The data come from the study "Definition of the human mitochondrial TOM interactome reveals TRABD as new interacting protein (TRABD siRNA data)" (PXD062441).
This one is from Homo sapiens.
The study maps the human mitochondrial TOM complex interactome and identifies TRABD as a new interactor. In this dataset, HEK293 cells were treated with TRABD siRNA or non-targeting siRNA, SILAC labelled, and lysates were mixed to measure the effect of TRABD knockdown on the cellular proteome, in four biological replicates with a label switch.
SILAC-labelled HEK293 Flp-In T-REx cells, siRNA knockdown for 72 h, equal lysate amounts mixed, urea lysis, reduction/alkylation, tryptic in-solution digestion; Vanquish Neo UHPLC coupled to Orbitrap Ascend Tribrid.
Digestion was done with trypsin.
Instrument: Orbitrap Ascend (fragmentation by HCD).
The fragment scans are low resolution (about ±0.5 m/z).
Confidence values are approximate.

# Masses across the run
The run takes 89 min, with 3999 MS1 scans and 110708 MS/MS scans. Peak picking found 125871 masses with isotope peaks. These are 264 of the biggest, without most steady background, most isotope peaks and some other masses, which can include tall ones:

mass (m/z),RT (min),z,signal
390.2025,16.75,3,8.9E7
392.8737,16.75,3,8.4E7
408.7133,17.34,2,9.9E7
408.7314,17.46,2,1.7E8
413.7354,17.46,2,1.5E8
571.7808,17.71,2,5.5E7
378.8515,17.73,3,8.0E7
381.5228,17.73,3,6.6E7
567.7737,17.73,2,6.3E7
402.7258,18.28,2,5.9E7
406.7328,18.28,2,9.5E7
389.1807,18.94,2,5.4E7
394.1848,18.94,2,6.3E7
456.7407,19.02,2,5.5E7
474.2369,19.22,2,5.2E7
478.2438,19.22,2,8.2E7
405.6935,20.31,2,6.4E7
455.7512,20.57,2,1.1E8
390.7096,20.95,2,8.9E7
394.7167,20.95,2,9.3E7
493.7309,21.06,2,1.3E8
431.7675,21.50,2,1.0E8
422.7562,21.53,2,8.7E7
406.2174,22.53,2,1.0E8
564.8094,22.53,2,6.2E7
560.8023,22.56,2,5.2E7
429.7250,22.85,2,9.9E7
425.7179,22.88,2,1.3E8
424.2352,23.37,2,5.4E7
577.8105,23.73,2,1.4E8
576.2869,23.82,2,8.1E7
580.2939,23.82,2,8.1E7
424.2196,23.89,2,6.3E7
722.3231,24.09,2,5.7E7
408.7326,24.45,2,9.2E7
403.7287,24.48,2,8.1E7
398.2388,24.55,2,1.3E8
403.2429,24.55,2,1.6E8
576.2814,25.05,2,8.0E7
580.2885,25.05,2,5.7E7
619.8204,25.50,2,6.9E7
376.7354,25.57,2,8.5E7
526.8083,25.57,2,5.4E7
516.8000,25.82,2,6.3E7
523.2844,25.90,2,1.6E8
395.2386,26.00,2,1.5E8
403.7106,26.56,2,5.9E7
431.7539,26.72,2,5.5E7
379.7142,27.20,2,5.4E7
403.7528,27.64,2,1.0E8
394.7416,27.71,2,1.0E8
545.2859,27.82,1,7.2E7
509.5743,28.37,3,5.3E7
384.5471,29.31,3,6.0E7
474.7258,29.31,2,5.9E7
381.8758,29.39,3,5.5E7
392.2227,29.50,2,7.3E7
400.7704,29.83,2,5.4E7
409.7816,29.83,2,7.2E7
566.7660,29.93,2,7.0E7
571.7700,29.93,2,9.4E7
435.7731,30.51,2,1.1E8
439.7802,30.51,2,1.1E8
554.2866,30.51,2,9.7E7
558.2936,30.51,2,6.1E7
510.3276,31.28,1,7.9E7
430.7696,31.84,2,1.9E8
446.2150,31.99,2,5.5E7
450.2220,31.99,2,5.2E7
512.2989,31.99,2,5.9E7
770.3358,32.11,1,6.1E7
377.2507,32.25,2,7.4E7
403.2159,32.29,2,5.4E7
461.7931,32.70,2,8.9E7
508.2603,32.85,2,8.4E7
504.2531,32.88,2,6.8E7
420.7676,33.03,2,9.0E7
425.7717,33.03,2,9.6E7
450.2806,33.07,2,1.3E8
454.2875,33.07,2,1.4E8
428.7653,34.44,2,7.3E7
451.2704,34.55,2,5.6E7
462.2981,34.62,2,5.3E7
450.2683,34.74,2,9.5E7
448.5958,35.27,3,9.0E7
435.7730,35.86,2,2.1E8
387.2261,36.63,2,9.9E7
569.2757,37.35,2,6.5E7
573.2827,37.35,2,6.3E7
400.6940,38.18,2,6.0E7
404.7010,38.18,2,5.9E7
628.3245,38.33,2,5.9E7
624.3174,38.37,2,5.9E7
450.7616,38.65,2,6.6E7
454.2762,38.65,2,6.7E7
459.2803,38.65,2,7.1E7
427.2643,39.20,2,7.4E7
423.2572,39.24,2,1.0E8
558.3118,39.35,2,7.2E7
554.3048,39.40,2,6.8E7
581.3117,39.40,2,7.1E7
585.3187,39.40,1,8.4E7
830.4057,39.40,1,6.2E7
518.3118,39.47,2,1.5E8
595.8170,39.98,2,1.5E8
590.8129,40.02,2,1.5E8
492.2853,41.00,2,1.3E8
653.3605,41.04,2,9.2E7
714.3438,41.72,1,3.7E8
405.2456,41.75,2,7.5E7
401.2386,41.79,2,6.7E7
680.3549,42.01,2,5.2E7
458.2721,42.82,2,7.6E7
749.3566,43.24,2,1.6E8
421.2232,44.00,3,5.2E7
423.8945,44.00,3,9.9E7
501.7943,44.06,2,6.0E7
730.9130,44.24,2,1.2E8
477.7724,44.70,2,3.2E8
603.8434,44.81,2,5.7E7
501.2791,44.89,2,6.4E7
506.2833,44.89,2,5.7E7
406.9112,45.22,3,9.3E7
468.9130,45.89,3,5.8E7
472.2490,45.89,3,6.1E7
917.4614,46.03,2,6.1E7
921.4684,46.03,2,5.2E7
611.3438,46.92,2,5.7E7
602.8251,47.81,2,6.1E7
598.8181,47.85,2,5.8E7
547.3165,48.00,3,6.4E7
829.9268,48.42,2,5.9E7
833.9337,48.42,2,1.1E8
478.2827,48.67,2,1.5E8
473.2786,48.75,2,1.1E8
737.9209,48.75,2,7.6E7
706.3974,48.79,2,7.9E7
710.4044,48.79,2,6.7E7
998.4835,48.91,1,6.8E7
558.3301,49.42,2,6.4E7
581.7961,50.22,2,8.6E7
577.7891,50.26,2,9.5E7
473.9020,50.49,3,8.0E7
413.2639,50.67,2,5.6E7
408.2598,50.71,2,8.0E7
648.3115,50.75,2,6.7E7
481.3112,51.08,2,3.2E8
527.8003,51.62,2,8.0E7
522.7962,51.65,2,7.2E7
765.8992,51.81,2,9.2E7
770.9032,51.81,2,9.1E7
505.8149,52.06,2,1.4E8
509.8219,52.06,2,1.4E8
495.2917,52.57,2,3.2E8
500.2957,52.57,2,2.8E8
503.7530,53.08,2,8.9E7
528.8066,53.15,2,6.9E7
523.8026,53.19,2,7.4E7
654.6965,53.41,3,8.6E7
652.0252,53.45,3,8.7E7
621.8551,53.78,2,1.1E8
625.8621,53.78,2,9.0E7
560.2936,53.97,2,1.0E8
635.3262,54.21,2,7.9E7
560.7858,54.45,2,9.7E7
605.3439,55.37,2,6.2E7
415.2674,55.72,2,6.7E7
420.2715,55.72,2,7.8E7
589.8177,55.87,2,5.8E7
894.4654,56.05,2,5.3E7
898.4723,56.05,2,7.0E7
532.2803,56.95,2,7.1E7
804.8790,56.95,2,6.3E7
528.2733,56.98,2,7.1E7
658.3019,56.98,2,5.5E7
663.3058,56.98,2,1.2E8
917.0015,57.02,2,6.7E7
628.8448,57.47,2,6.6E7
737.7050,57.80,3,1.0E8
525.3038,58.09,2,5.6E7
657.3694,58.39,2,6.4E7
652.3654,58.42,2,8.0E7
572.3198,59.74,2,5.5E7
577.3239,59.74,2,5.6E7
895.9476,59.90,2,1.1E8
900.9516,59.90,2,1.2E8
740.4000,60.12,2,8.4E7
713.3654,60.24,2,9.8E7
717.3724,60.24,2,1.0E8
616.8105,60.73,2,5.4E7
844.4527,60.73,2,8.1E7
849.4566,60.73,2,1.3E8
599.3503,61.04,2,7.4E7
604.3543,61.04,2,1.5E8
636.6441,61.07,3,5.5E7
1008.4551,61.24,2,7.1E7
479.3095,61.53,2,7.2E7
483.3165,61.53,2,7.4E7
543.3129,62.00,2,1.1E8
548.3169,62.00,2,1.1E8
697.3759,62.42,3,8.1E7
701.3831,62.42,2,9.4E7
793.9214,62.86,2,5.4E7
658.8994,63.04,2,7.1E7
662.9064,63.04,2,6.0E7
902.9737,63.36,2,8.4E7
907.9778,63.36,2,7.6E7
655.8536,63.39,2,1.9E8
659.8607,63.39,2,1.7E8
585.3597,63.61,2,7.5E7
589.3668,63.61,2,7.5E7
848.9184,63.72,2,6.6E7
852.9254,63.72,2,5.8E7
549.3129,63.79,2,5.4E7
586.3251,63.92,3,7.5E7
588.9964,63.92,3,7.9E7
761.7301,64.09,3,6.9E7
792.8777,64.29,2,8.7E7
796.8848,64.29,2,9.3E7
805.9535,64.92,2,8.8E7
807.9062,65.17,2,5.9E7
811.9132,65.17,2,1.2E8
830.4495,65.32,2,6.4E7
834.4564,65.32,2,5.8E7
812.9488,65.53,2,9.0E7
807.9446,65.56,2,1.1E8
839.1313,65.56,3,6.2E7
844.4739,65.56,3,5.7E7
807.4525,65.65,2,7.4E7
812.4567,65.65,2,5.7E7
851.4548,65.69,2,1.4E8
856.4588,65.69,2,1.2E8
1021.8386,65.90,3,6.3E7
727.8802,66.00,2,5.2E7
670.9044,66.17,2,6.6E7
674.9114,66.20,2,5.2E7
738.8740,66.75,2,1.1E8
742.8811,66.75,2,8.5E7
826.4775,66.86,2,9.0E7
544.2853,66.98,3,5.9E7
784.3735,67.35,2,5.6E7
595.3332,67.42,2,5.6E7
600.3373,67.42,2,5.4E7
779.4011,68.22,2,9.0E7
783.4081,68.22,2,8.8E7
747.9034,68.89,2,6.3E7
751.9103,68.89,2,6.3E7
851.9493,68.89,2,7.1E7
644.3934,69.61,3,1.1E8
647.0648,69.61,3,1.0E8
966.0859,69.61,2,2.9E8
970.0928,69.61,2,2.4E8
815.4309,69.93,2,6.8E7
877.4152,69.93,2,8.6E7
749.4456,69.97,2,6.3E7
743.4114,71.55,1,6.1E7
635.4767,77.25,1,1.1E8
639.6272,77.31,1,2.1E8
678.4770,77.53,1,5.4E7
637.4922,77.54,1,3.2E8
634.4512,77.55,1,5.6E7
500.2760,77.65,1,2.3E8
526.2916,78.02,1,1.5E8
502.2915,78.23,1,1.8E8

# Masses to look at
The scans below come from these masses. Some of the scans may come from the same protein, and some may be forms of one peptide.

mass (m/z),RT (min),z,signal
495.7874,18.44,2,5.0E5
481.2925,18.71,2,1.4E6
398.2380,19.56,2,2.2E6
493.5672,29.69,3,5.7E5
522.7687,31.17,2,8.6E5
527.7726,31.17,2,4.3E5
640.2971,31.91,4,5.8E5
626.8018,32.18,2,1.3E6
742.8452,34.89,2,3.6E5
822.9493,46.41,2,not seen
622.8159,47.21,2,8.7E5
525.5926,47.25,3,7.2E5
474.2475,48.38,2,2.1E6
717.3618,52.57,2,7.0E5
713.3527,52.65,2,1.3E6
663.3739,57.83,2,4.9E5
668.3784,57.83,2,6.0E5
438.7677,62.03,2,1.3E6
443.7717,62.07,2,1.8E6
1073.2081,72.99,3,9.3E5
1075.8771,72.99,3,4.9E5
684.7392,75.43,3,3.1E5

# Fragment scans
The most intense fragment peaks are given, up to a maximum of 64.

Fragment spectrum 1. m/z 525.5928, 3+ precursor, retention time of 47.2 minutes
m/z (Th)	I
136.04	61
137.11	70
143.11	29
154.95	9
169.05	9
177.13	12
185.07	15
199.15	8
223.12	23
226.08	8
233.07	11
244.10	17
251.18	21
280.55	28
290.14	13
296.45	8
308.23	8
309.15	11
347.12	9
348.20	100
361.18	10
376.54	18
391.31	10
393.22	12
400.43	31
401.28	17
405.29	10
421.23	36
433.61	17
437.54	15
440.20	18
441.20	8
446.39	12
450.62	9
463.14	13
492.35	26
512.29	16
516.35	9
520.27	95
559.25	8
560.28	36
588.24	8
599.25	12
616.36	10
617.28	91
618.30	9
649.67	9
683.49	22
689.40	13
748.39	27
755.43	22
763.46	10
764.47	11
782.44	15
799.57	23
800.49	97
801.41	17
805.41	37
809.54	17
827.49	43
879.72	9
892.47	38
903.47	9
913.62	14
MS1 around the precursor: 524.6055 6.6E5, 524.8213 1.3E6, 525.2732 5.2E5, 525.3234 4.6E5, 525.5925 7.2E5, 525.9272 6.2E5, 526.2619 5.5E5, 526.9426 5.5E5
Possible sequences:
* HIGLVYSGMGPDYR[+10.0083] (99%)
From: Proteasome subunit alpha type-2 (PSMA2, P25787)
Interpreted peaks: y2 (348.20), y5 (617.28), imm. Y (136.04), b8 (827.49), y8 (892.47), y7 (805.41), y4 (560.28), b4 (421.23), y6 (748.39), a5 (492.35), b6 (683.49), b2 (251.18), y1 (185.07), y3 (463.14), y5 2+ (309.15), b8-H2O 2+ (405.29), y5 iso1 (618.30), b3 (308.23)

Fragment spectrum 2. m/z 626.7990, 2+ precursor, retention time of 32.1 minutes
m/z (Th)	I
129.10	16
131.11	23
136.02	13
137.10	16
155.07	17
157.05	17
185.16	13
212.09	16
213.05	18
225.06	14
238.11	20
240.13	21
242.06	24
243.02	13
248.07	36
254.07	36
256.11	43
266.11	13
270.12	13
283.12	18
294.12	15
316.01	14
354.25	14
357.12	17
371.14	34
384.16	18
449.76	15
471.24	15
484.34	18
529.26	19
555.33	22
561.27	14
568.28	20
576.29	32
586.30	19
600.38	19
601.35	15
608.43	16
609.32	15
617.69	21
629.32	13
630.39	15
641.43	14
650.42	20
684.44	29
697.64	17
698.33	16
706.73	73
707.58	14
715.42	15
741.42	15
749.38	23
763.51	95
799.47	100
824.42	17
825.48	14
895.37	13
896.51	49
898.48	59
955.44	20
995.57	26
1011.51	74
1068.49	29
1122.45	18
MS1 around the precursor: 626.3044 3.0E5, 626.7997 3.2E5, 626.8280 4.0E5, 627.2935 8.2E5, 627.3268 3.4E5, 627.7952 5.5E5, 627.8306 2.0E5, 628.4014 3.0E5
Possible sequences:
* LQDFYDSTAGK[+8.0142] (99%)
From: 5'-deoxynucleotidase HDDC2 (HDDC2, Q7Z4H3)
Interpreted peaks: y9 (1011.51), y8 (896.51), b2 (242.06), y7 (749.38), parent-H2O 2+ (617.69), y6-H2O (568.28), y6 (586.30), y3 (283.12), y4 (384.16), b3 (357.12), y1 (155.07), y1-H2O (137.10), y2 (212.09), y5 (471.24), b2-NH3 (225.06), y3-NH3 (266.11), imm. Y (136.02)

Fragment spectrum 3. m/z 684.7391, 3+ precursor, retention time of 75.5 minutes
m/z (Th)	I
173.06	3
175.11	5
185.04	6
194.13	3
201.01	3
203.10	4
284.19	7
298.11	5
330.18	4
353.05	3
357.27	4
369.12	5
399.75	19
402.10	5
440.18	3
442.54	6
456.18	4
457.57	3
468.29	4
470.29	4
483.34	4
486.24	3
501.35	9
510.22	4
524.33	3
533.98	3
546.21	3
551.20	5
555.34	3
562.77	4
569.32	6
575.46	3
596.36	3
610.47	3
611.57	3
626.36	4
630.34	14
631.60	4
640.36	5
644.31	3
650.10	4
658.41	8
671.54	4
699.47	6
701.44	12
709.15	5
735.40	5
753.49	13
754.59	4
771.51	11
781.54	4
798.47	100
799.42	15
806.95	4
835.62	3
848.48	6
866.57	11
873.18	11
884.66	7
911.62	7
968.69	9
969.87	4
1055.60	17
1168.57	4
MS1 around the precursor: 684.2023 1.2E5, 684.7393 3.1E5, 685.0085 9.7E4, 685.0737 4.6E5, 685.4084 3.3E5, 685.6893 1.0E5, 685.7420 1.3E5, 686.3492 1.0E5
Possible sequences:
* TTVLTAALLLSGIPAEVINR (98%)
From: Guided entry of tail-anchored proteins factor CAMLG (CAMLG, P49069)
Interpreted peaks: y7 (798.47), y7 2+ (399.75), y10 (1055.60), y7 iso1 (799.42), y5 (630.34), b8-H2O (753.49), y6 (701.44), b9-H2O (866.57), b8 (771.51), y4 (501.35), y9 (968.69), b7 (658.41), b3-H2O (284.19), b9 (884.66), y8 (911.62), b6-H2O (569.32), b7-H2O (640.36), b8-H2O iso1 (754.59), y9 iso1 (969.87), b2 (203.10), y4-H2O (483.34)

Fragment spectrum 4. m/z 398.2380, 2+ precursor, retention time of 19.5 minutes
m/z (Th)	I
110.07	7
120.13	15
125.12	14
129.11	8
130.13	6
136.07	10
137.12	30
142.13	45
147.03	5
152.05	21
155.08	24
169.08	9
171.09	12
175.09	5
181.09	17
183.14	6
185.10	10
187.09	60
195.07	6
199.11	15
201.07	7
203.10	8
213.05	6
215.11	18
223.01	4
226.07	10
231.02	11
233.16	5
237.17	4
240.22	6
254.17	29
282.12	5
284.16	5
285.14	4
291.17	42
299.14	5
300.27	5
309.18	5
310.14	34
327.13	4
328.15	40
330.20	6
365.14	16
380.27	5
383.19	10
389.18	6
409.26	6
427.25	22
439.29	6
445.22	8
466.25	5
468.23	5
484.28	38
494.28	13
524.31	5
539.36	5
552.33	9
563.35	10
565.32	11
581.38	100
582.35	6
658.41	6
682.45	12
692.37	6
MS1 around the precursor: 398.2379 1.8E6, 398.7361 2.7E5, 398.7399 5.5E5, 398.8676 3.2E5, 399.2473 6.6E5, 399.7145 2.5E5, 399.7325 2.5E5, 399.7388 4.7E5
Possible sequences:
* LTPTEVK[+8.0142] (99%)
From: Proteasome subunit alpha type-2 (PSMA2, P25787)
Interpreted peaks: y5 (581.38), a2 (187.09), y5 2+ (291.17), y4 (484.28), y1-H2O (137.12), y2 (254.17), y1 (155.08), b2 (215.11), y6 (682.45), y3 (383.19), y5-H2O (563.35), y5 iso1 (582.35), y4-H2O (466.25), a3 (284.16), b5-H2O (524.31), y2-NH3 (237.17)

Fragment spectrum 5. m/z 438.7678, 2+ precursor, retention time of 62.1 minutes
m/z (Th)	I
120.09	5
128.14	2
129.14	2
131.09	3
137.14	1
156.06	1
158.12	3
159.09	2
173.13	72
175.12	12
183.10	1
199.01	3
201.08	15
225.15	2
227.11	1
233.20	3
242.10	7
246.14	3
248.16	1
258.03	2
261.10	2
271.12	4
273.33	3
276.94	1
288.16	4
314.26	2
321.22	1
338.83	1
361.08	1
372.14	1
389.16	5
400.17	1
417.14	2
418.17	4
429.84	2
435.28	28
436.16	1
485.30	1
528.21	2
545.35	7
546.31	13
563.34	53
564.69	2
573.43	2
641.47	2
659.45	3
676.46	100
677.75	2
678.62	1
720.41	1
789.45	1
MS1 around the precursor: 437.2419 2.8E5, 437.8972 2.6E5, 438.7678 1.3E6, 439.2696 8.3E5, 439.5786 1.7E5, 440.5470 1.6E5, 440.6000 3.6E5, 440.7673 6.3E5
Possible sequences:
* SLLQFLR (99%)
From: 5'-deoxynucleotidase HDDC2 (HDDC2, Q7Z4H3)
Interpreted peaks: y5 (676.46), a2 (173.13), y4 (563.34), y3 (435.28), b2 (201.08), y4-NH3 (546.31), y1 (175.12), y4-H2O (545.35), imm. F (120.09), y2-NH3 (271.12), y2 (288.16), y3-NH3 (418.17), y5-NH3 (659.45), y1-NH3 (158.12), y3 iso1 (436.16)

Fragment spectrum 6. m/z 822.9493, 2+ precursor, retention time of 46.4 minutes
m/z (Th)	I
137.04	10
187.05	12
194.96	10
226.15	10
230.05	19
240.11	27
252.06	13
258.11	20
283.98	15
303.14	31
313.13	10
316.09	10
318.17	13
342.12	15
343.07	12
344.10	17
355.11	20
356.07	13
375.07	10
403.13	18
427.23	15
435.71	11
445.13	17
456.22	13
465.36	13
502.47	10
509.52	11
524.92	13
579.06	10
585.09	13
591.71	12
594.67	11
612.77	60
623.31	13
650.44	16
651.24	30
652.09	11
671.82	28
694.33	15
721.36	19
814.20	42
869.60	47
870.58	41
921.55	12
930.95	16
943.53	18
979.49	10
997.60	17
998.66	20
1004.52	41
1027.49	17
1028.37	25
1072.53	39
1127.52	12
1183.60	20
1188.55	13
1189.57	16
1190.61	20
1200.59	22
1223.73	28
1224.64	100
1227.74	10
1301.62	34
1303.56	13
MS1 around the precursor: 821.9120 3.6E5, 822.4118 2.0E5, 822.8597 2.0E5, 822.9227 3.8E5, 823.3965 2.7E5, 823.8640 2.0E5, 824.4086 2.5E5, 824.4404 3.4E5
Possible sequences:
* ALIGATNPADAPPGTIR[+10.0083] (45%)
* another sequence or form (55%)
From: Nucleoside diphosphate kinase 3 (NME3, Q13232), if the peptide is right
Interpreted peaks: parent-H2O 2+ (814.20), y10 (1004.52), b4 (355.11), y7 (721.36), y6 (650.44), b13 (1189.57), y4 (456.22), b7-H2O (623.31)

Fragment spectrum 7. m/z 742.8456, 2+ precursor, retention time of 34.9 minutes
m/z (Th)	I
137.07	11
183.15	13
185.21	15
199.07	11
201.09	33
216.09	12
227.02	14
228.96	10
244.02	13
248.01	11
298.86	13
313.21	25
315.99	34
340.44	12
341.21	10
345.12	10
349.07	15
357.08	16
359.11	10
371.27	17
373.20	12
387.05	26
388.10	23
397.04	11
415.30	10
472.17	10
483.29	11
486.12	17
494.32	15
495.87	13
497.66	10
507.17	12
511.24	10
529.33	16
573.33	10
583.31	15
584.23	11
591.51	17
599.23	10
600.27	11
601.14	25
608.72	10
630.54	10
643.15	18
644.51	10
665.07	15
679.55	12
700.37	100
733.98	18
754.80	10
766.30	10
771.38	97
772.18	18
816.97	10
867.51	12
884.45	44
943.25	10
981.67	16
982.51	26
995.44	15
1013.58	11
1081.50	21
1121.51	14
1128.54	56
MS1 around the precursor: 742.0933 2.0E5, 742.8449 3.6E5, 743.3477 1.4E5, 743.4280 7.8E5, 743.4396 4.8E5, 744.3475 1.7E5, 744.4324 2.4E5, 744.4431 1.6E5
Possible sequences:
* DLQDELAGNSEQR[+10.0083] (99%)
From: Structural maintenance of chromosomes protein 3 (SMC3, Q9UQE7)
Interpreted peaks: y6 (700.37), y7 (771.38), y10 (1128.54), y8 (884.45), a2 (201.09), b5 (601.14), y2 (313.21), parent-H2O 2+ (733.98), y7 iso1 (772.18), b3 (357.08), y4 (529.33), y1 (185.21), b5-H2O (583.31), y9 (1013.58), y4-H2O (511.24), b4 (472.17), a5 (573.33)

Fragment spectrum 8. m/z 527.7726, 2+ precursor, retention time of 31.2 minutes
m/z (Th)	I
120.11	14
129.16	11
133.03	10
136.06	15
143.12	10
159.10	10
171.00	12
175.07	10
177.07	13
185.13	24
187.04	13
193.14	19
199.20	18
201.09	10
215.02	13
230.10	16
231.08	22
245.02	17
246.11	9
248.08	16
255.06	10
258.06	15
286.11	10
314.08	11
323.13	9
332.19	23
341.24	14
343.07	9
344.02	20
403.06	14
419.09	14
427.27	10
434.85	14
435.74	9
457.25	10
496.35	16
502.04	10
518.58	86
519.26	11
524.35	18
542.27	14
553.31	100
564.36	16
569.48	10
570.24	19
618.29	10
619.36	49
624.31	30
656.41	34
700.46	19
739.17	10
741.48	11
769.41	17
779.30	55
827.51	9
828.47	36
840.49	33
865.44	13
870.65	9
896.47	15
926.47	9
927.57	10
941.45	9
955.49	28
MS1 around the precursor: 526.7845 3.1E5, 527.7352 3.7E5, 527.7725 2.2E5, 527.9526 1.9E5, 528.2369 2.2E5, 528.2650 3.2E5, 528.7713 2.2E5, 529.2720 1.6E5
Possible sequences:
* VDALNDEIR[+10.0083] (99%)
From: Structural maintenance of chromosomes protein 3 (SMC3, Q9UQE7)
Interpreted peaks: parent-H2O 2+ (518.58), y5 (656.41), y7 (840.49), y8 (955.49), y1 (185.13), y6 (769.41), y4 (542.27), b2 (215.02), a2 (187.04), y3 (427.27), b3 (286.11)

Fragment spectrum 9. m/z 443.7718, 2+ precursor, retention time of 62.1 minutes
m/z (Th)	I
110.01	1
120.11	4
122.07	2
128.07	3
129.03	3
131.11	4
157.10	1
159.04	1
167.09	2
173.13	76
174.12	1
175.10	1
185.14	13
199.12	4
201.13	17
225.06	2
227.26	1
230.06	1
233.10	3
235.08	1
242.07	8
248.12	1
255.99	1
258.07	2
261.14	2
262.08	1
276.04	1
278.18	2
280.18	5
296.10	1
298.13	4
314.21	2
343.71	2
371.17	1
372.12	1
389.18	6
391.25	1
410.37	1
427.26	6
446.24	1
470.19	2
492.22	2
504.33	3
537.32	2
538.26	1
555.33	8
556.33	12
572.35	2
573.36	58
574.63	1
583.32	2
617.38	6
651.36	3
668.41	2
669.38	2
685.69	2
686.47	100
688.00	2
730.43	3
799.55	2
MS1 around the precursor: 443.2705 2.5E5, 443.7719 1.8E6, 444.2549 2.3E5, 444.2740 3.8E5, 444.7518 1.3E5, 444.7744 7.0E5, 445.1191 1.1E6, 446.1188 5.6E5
Relative to scan 5, the neutral mass is about 10.01 Da heavier. The peaks in common include scan 5's b2. Shifted by that mass: scan 5's y1 to 185.14, y2 to 298.13, y4 to 573.36, y5 to 686.47.
Possible sequences:
* SLLQFLR[+10.0083] (99%)
From: 5'-deoxynucleotidase HDDC2 (HDDC2, Q7Z4H3)
Interpreted peaks: y5 (686.47), a2 (173.13), y4 (573.36), b2 (201.13), y1 (185.14), y4-NH3 (556.33), y4-H2O (555.33), y3-H2O (427.26), y2-H2O (280.18), y2 (298.13), imm. F (120.11), y5-H2O (668.41), y5 2+ (343.71)

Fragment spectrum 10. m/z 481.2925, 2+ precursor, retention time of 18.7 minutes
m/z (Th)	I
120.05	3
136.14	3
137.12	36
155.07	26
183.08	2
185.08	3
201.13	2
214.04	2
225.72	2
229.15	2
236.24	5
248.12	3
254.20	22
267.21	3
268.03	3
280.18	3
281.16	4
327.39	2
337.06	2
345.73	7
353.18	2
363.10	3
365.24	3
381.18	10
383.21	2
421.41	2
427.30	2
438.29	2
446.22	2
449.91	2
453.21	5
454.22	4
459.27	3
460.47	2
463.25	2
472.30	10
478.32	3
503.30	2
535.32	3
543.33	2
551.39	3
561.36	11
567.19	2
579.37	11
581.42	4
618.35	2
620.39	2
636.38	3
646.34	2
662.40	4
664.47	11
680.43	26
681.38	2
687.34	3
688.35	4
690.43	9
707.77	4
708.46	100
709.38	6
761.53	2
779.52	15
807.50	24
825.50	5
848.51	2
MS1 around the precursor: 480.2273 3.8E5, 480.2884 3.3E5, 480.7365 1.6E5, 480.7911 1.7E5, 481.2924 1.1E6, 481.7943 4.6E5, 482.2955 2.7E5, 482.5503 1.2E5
Compared with scan 4, this peptide measures about 166.11 Da heavier. Recurring here: that scan's y1, y2, y3 and y5. Moved by the same mass: that scan's b2 to 381.18 (b3 here).
Possible sequences:
* R[+10.0083]LTPTEVK[+8.0142] (99%)
From: Proteasome subunit alpha type-2 (PSMA2, P25787)
Interpreted peaks: b6 (708.46), y1-H2O (137.12), y1 (155.07), a6 (680.43), b7 (807.50), y2 (254.20), a7 (779.52), b5 (579.37), b5-H2O (561.36), y6-H2O (664.47), b3 (381.18), parent-H2O 2+ (472.30), b6-H2O (690.43), b6 iso1 (709.38), y2-H2O (236.24), y5 (581.42), b3-H2O (363.10), b4 (478.32), y3-H2O (365.24), b2 (280.18), y3 (383.21), a3 (353.18)

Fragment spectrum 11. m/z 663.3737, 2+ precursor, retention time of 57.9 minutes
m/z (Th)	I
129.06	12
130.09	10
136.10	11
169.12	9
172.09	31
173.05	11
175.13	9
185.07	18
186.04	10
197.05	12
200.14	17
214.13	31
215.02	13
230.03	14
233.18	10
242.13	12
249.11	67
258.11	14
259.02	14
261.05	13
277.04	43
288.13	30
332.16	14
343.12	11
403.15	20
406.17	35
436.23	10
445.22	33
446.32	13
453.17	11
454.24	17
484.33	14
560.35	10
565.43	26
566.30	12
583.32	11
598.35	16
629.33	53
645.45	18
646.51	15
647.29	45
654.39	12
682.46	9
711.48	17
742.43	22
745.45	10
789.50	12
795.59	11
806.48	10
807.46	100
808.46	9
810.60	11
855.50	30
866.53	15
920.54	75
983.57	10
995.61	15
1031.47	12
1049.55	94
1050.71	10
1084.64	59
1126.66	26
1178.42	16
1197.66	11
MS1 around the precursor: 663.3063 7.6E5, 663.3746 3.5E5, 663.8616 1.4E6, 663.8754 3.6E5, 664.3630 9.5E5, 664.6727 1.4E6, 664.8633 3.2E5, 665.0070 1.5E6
Possible sequences:
* QITQLLPEDLR (99%)
From: 5'-deoxynucleotidase HDDC2 (HDDC2, Q7Z4H3)
Interpreted peaks: y9 (1084.64), y5 (629.33), a2 (214.13), y7 (855.50), y2 (288.13), y6 (742.43), y3 (403.15), b4-NH3 (454.24), b2 (242.13), parent-H2O 2+ (654.39), b3 (343.12), b4-H2O (453.17), y10 (1197.66), y8 (983.57), y1 (175.13)

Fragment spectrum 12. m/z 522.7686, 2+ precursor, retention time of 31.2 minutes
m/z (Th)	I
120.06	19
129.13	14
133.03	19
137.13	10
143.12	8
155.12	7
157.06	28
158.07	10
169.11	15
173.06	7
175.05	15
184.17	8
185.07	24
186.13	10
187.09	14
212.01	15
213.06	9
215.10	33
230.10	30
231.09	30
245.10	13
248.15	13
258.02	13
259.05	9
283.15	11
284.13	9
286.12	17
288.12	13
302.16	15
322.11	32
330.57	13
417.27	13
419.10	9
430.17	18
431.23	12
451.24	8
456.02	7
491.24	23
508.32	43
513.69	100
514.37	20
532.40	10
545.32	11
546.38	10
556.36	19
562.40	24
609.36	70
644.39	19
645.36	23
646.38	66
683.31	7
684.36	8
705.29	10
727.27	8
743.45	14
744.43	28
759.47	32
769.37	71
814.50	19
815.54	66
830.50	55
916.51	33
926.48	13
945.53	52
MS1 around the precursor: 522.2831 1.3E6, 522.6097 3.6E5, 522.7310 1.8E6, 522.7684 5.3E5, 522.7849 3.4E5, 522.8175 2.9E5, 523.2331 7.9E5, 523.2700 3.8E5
Compared with scan 8, this peptide measures about 10.01 Da lighter. Shared peaks include that scan's b2 and b3. Moved by the same mass: scan 8's y1 to 175.05, y3 to 417.27, y4 to 532.40, y5 to 646.38, y6 to 759.47.
Possible sequences:
* VDALNDEIR (99%)
From: Structural maintenance of chromosomes protein 3 (SMC3, Q9UQE7)
Interpreted peaks: parent-H2O 2+ (513.69), y5 (646.38), y7 (830.50), y8 (945.53), b2 (215.10), y6 (759.47), b3 (286.12), y1 (175.05), a2 (187.09), y2 (288.12), y3 (417.27), y4 (532.40)

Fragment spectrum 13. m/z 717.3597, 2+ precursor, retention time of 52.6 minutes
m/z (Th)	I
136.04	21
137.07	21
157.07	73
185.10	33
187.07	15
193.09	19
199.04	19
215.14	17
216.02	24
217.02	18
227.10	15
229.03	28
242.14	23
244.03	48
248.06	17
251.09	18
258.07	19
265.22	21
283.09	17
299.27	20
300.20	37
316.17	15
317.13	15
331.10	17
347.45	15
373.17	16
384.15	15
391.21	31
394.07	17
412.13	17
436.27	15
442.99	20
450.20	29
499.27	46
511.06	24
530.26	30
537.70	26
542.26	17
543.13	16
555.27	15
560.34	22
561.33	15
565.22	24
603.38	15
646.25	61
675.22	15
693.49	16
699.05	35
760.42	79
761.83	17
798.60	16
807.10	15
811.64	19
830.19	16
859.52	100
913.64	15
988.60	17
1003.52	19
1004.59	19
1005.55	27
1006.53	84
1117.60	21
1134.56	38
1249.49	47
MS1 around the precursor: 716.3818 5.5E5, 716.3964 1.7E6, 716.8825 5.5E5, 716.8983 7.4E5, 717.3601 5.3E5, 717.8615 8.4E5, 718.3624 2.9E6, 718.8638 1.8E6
Possible sequences:
* ALDQFVNFSEQK[+8.0142] (99%)
From: Structural maintenance of chromosomes protein 3 (SMC3, Q9UQE7)
Interpreted peaks: y7 (859.52), y8 (1006.53), y6 (760.42), a2 (157.07), y5 (646.25), y10 (1249.49), y4 (499.27), y9 (1134.56), b3 (300.20), b2 (185.10), b9-NH3 (1005.55), y2-H2O (265.22), y9-NH3 (1117.60), y3 (412.13), y2 (283.09)

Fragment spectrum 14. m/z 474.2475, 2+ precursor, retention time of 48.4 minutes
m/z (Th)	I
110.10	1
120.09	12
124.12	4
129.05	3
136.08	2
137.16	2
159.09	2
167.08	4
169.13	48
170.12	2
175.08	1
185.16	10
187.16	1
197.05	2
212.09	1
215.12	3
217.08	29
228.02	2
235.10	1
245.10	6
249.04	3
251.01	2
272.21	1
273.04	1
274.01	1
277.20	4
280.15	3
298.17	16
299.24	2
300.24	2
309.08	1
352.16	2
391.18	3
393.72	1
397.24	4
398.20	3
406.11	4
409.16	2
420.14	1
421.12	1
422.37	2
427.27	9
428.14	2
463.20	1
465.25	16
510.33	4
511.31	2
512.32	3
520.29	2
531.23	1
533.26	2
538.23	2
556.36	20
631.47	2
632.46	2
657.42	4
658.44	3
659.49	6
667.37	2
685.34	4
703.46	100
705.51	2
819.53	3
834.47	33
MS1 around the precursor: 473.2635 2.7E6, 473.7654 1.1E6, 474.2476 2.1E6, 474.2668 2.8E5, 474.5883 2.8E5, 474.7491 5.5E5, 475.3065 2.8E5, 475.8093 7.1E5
Possible sequences:
* LMFEELR[+10.0083] (99%)
From: RNA-splicing ligase RtcB homolog (RTCB, Q9Y3I0)
Interpreted peaks: y5 (703.46), y6 (834.47), a2 (217.08), y4 (556.36), y2 (298.17), parent-H2O 2+ (465.25), imm. F (120.09), y1 (185.16), y3 (427.27), b2 (245.10), y5-H2O (685.34), y1-H2O (167.08), y2-H2O (280.15), y4-H2O (538.23), y3 iso1 (428.14)

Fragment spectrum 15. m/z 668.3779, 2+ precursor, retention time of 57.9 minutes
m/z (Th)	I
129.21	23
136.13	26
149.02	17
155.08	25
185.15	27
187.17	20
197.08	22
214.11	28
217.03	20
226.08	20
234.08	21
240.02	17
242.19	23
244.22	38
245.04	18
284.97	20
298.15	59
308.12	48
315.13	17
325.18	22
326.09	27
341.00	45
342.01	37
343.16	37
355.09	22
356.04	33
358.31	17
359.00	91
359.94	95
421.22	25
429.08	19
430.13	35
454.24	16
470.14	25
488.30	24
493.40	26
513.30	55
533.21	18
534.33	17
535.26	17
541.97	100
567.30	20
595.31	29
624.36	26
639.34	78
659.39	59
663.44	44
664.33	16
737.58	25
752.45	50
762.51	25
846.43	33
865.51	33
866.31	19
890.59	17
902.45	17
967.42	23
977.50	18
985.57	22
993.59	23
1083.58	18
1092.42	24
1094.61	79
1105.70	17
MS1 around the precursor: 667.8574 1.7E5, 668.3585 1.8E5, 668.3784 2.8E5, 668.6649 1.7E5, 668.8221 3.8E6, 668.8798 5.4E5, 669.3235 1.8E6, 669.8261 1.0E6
Compared with scan 11, the neutral mass is about 10.01 Da heavier. The peaks in common include that scan's b2. Moved by the same mass: that scan's y1 to 185.15, y2 to 298.15, y5 to 639.34, y6 to 752.45, y7 to 865.51.
Possible sequences:
* QITQLLPEDLR[+10.0083] (99%)
From: 5'-deoxynucleotidase HDDC2 (HDDC2, Q7Z4H3)
Interpreted peaks: y9 (1094.61), y5 (639.34), y2 (298.15), parent-H2O 2+ (659.39), y6 (752.45), y7 (865.51), a2 (214.11), b3-NH3 (326.09), y1 (185.15), b2 (242.19), y8 (993.59), b3-H2O (325.18), b5-NH3 (567.30), a3 (315.13), b4-NH3 (454.24)

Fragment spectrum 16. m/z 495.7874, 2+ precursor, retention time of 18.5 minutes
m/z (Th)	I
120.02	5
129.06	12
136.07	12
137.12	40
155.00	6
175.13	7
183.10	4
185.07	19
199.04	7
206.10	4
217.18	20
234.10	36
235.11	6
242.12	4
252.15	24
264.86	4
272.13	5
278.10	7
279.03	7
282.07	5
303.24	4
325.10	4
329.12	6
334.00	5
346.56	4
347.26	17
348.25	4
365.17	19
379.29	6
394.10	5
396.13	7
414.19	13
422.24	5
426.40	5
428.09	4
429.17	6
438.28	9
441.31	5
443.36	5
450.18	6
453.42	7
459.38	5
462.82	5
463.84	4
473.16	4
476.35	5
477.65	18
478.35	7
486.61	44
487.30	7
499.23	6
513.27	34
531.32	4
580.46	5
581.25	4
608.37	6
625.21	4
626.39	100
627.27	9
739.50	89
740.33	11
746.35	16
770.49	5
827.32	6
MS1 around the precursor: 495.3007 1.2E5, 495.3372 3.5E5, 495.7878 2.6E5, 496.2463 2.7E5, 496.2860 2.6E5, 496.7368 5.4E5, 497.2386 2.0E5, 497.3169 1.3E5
Possible sequences:
* DK[+8.0142]IIVNDR[+10.0083] (99%)
From: RNA-splicing ligase RtcB homolog (RTCB, Q9Y3I0)
Interpreted peaks: y5 (626.39), y6 (739.50), parent-H2O 2+ (486.61), b2-H2O (234.10), y4 (513.27), b2 (252.15), y1 (185.07), b3 (365.17), b3-H2O (347.26), y3 (414.19), y6 iso1 (740.33), y5 iso1 (627.27), y7 2+ (438.28), b4 (478.35), y5-H2O (608.37)

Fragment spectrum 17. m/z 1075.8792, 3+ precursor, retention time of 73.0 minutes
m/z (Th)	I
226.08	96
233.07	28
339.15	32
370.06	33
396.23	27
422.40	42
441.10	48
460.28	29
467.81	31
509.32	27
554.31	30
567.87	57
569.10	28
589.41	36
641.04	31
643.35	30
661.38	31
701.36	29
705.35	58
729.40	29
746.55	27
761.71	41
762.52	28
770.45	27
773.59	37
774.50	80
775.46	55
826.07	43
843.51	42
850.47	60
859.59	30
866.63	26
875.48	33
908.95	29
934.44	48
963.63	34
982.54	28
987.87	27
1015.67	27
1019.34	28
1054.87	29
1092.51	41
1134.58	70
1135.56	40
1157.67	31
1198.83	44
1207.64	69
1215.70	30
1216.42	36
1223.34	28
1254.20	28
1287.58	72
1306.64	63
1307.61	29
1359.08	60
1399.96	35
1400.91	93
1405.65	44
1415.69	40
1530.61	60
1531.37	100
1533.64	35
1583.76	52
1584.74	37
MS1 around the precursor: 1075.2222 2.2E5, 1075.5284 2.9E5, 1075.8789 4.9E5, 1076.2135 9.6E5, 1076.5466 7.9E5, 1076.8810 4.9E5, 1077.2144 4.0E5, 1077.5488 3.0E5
Possible sequences:
* GLPQLGTLGAGNHYAEIQVVDEIFNEYAAK[+8.0142] (99%)
From: RNA-splicing ligase RtcB homolog (RTCB, Q9Y3I0)
Interpreted peaks: y2 (226.08), y10 (1207.64), y11 (1306.64), y25 2+ (1359.08), y7 (850.47), y12 (1405.65), y9 (1092.51), y26 2+ (1415.69), y20 3+ (773.59), y5 (589.41), y13 (1533.64), y8 (963.63), y4 (460.28), y11 iso1 (1307.61), y22 2+ (1223.34), y28 3+ (1019.34), b5 (509.32), b4 (396.23)

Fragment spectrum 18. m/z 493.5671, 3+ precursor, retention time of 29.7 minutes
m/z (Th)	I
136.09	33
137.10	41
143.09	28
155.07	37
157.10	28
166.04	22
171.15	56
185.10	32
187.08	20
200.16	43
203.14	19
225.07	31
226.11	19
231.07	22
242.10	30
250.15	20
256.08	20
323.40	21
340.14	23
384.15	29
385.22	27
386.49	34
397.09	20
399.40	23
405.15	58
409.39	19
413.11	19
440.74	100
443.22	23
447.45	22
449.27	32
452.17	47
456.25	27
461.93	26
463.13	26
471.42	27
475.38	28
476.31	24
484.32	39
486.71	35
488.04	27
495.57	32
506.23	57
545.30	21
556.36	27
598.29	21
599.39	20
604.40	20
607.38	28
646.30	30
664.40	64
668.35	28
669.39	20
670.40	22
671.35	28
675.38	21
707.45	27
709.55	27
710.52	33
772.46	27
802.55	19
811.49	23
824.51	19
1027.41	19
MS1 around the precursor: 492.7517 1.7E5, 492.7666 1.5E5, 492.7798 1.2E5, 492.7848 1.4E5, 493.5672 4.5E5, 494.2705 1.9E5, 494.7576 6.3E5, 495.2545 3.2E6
Possible sequences:
* NISHDTFGTTYGR[+10.0083] (99%)
From: Ribosome production factor 2 homolog (RPF2, Q9H7B2)
Interpreted peaks: y6 (664.40), y3 (405.15), y4 (506.23), b4 (452.17), a2 (200.16), imm. Y (136.09), y1 (185.10), y2-NH3 (225.07), y2 (242.10), y6-H2O (646.30), y5 (607.38), b6 (668.35), y7 (811.49), b7-H2O 2+ (399.40), y9 (1027.41), y3 2+ (203.14)

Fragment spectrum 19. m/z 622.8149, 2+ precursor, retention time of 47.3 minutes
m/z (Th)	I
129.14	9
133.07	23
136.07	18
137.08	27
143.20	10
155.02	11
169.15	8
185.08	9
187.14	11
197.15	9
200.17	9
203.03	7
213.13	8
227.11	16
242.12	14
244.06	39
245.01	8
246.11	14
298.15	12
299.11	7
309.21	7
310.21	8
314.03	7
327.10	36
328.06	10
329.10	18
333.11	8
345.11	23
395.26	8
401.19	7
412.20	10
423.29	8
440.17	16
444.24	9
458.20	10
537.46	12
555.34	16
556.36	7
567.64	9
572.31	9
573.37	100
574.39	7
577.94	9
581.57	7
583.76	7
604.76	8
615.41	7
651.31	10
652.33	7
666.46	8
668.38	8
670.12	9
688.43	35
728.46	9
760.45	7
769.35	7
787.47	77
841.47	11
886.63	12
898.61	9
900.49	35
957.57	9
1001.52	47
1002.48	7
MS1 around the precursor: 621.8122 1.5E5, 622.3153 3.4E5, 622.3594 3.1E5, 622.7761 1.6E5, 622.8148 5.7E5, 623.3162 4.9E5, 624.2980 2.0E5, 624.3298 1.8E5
Possible sequences:
* DQTIVDPFSSK[+8.0142] (99%)
From: Structural maintenance of chromosomes protein 3 (SMC3, Q9UQE7)
Interpreted peaks: y5 (573.37), y7 (787.47), y9 (1001.52), b2 (244.06), b3-H2O (327.10), y8 (900.49), y6 (688.43), y1-H2O (137.08), b3 (345.11), y3 (329.10), b4-H2O (440.17), b2-NH3 (227.11), y2 (242.12), y1 (155.02), b4 (458.20), y9 iso1 (1002.48), y5 iso1 (574.39)

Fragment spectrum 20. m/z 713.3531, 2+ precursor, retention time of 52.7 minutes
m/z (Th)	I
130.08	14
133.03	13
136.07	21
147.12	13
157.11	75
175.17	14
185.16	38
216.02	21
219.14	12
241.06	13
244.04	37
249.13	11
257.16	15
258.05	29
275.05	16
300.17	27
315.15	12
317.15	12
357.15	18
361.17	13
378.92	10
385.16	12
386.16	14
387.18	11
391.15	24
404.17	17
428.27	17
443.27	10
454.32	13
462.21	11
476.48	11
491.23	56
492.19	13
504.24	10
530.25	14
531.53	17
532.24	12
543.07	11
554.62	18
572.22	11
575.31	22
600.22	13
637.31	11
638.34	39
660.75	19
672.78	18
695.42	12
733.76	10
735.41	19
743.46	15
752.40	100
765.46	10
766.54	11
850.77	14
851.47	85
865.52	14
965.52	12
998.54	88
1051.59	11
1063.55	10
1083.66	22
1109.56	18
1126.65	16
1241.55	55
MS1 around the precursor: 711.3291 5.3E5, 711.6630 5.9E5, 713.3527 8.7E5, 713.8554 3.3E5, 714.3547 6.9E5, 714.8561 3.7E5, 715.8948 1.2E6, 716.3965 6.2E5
Compared with scan 13, the neutral mass is about 8.01 Da lighter. Recurring here: that scan's b2 and b3. Shifted by that mass: that scan's y2 to 275.05, y3 to 404.17, y4 to 491.23, y5 to 638.34, y6 to 752.40.
Possible sequences:
* ALDQFVNFSEQK (99%)
From: Structural maintenance of chromosomes protein 3 (SMC3, Q9UQE7)
Interpreted peaks: y6 (752.40), y8 (998.54), y7 (851.47), a2 (157.11), y4 (491.23), y10 (1241.55), y5 (638.34), b2 (185.16), b3 (300.17), b5 (575.31), y9-NH3 (1109.56), b4 (428.27), y3 (404.17), y2 (275.05), y9 (1126.65), y2-H2O (257.16), y1-NH3 (130.08), y1 (147.12), y4 iso1 (492.19)

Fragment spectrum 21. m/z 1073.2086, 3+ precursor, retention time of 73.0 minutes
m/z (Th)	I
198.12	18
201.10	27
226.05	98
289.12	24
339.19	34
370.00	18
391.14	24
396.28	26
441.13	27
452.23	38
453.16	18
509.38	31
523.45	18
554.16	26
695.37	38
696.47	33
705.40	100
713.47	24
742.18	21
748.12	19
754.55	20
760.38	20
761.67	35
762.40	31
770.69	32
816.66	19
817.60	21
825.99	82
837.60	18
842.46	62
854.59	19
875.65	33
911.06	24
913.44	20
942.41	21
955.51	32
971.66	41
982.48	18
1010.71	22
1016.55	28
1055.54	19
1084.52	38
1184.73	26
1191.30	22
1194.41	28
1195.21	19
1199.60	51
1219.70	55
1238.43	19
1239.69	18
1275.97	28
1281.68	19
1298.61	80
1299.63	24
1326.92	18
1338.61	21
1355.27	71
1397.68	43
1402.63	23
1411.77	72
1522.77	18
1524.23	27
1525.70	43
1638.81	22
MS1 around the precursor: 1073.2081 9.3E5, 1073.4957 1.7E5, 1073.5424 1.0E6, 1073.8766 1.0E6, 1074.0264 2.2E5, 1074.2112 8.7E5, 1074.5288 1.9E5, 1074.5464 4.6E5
Compared with scan 17, the neutral mass is about 8.01 Da lighter. Recurring here: that scan's b4 and b5. Shifted by that mass: scan 17's y4 to 452.23, y7 to 842.46, y8 to 955.51, y9 to 1084.52, y10 to 1199.60.
Possible sequences:
* GLPQLGTLGAGNHYAEIQVVDEIFNEYAAK (99%)
From: RNA-splicing ligase RtcB homolog (RTCB, Q9Y3I0)
Interpreted peaks: y11 (1298.61), y26 2+ (1411.77), y25 2+ (1355.27), y7 (842.46), y22 2+ (1219.70), y10 (1199.60), y12 (1397.68), y13 (1525.70), y9 (1084.52), y6 (695.37), y4 (452.23), y20 3+ (770.69), y8 (955.51), b5 (509.38), y28 3+ (1016.55), y23 2+ (1275.97), y2-NH3 (201.10), y28 2+ (1524.23), b4 (396.28), b18 2+ or y16-H2O 2+ (911.06), y11 iso1 (1299.63), y3 (289.12), y21 2+ (1191.30), y14 (1638.81), y11-NH3 (1281.68), y24 2+ (1326.92), b9 (837.60)

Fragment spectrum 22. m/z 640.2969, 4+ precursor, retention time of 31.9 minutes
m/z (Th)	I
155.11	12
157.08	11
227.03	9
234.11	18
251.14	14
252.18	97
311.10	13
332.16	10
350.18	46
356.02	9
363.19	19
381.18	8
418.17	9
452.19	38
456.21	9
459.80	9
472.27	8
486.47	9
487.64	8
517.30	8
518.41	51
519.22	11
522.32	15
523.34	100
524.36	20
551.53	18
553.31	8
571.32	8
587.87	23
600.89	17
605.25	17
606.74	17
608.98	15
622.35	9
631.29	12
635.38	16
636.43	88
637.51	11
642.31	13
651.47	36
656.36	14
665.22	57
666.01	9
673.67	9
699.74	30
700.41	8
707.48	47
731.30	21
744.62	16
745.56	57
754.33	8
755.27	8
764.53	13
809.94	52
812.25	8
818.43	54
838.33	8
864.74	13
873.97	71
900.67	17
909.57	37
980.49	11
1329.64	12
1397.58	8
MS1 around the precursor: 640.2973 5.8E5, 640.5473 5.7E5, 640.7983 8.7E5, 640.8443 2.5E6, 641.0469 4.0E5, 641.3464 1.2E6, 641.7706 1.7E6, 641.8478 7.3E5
Possible sequences: unknown

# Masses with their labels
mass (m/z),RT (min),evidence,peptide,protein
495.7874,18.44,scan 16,DK[+8.0142]IIVNDR[+10.0083],RTCB
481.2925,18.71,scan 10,R[+10.0083]LTPTEVK[+8.0142],PSMA2
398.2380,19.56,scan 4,LTPTEVK[+8.0142],PSMA2
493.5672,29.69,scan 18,NISHDTFGTTYGR[+10.0083],RPF2
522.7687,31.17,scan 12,VDALNDEIR,SMC3
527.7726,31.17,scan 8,VDALNDEIR[+10.0083],SMC3
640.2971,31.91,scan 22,unlabelled,-
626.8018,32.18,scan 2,LQDFYDSTAGK[+8.0142],HDDC2
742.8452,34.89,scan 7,DLQDELAGNSEQR[+10.0083],SMC3
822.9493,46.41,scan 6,ALIGATNPADAPPGTIR[+10.0083] (only a guess),"NME3, if the peptide is right"
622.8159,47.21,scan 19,DQTIVDPFSSK[+8.0142],SMC3
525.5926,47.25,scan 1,HIGLVYSGMGPDYR[+10.0083],PSMA2
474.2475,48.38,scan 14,LMFEELR[+10.0083],RTCB
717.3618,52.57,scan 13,ALDQFVNFSEQK[+8.0142],SMC3
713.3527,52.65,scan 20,ALDQFVNFSEQK,SMC3
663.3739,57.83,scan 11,QITQLLPEDLR,HDDC2
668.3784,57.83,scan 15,QITQLLPEDLR[+10.0083],HDDC2
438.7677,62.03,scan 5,SLLQFLR,HDDC2
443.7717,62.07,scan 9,SLLQFLR[+10.0083],HDDC2
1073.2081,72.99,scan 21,GLPQLGTLGAGNHYAEIQVVDEIFNEYAAK,RTCB
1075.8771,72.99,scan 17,GLPQLGTLGAGNHYAEIQVVDEIFNEYAAK[+8.0142],RTCB
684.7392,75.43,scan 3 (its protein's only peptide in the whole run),TTVLTAALLLSGIPAEVINR,CAMLG (rests on one peptide)

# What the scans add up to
- Scans 1, 4 and 10: 3 peptides of Proteasome subunit alpha type-2 (PSMA2, P25787). These scans cover residues 71-84 and 220-227 of its 234 residues.
- Scans 2, 5, 9, 11 and 15: 3 peptides of 5'-deoxynucleotidase HDDC2 (HDDC2, Q7Z4H3). These scans cover residues 16-22, 108-118 and 164-174 of its 204 residues.
- Scans 7, 8, 12, 13, 19 and 20: 4 peptides of Structural maintenance of chromosomes protein 3 (SMC3, Q9UQE7). These scans cover residues 16-26, 311-323, 797-805 and 986-997 of its 1217 residues.
- Scans 14, 16, 17 and 21: 3 peptides of RNA-splicing ligase RtcB homolog (RTCB, Q9Y3I0). These scans cover residues 45-51, 215-244 and 284-291 of its 505 residues.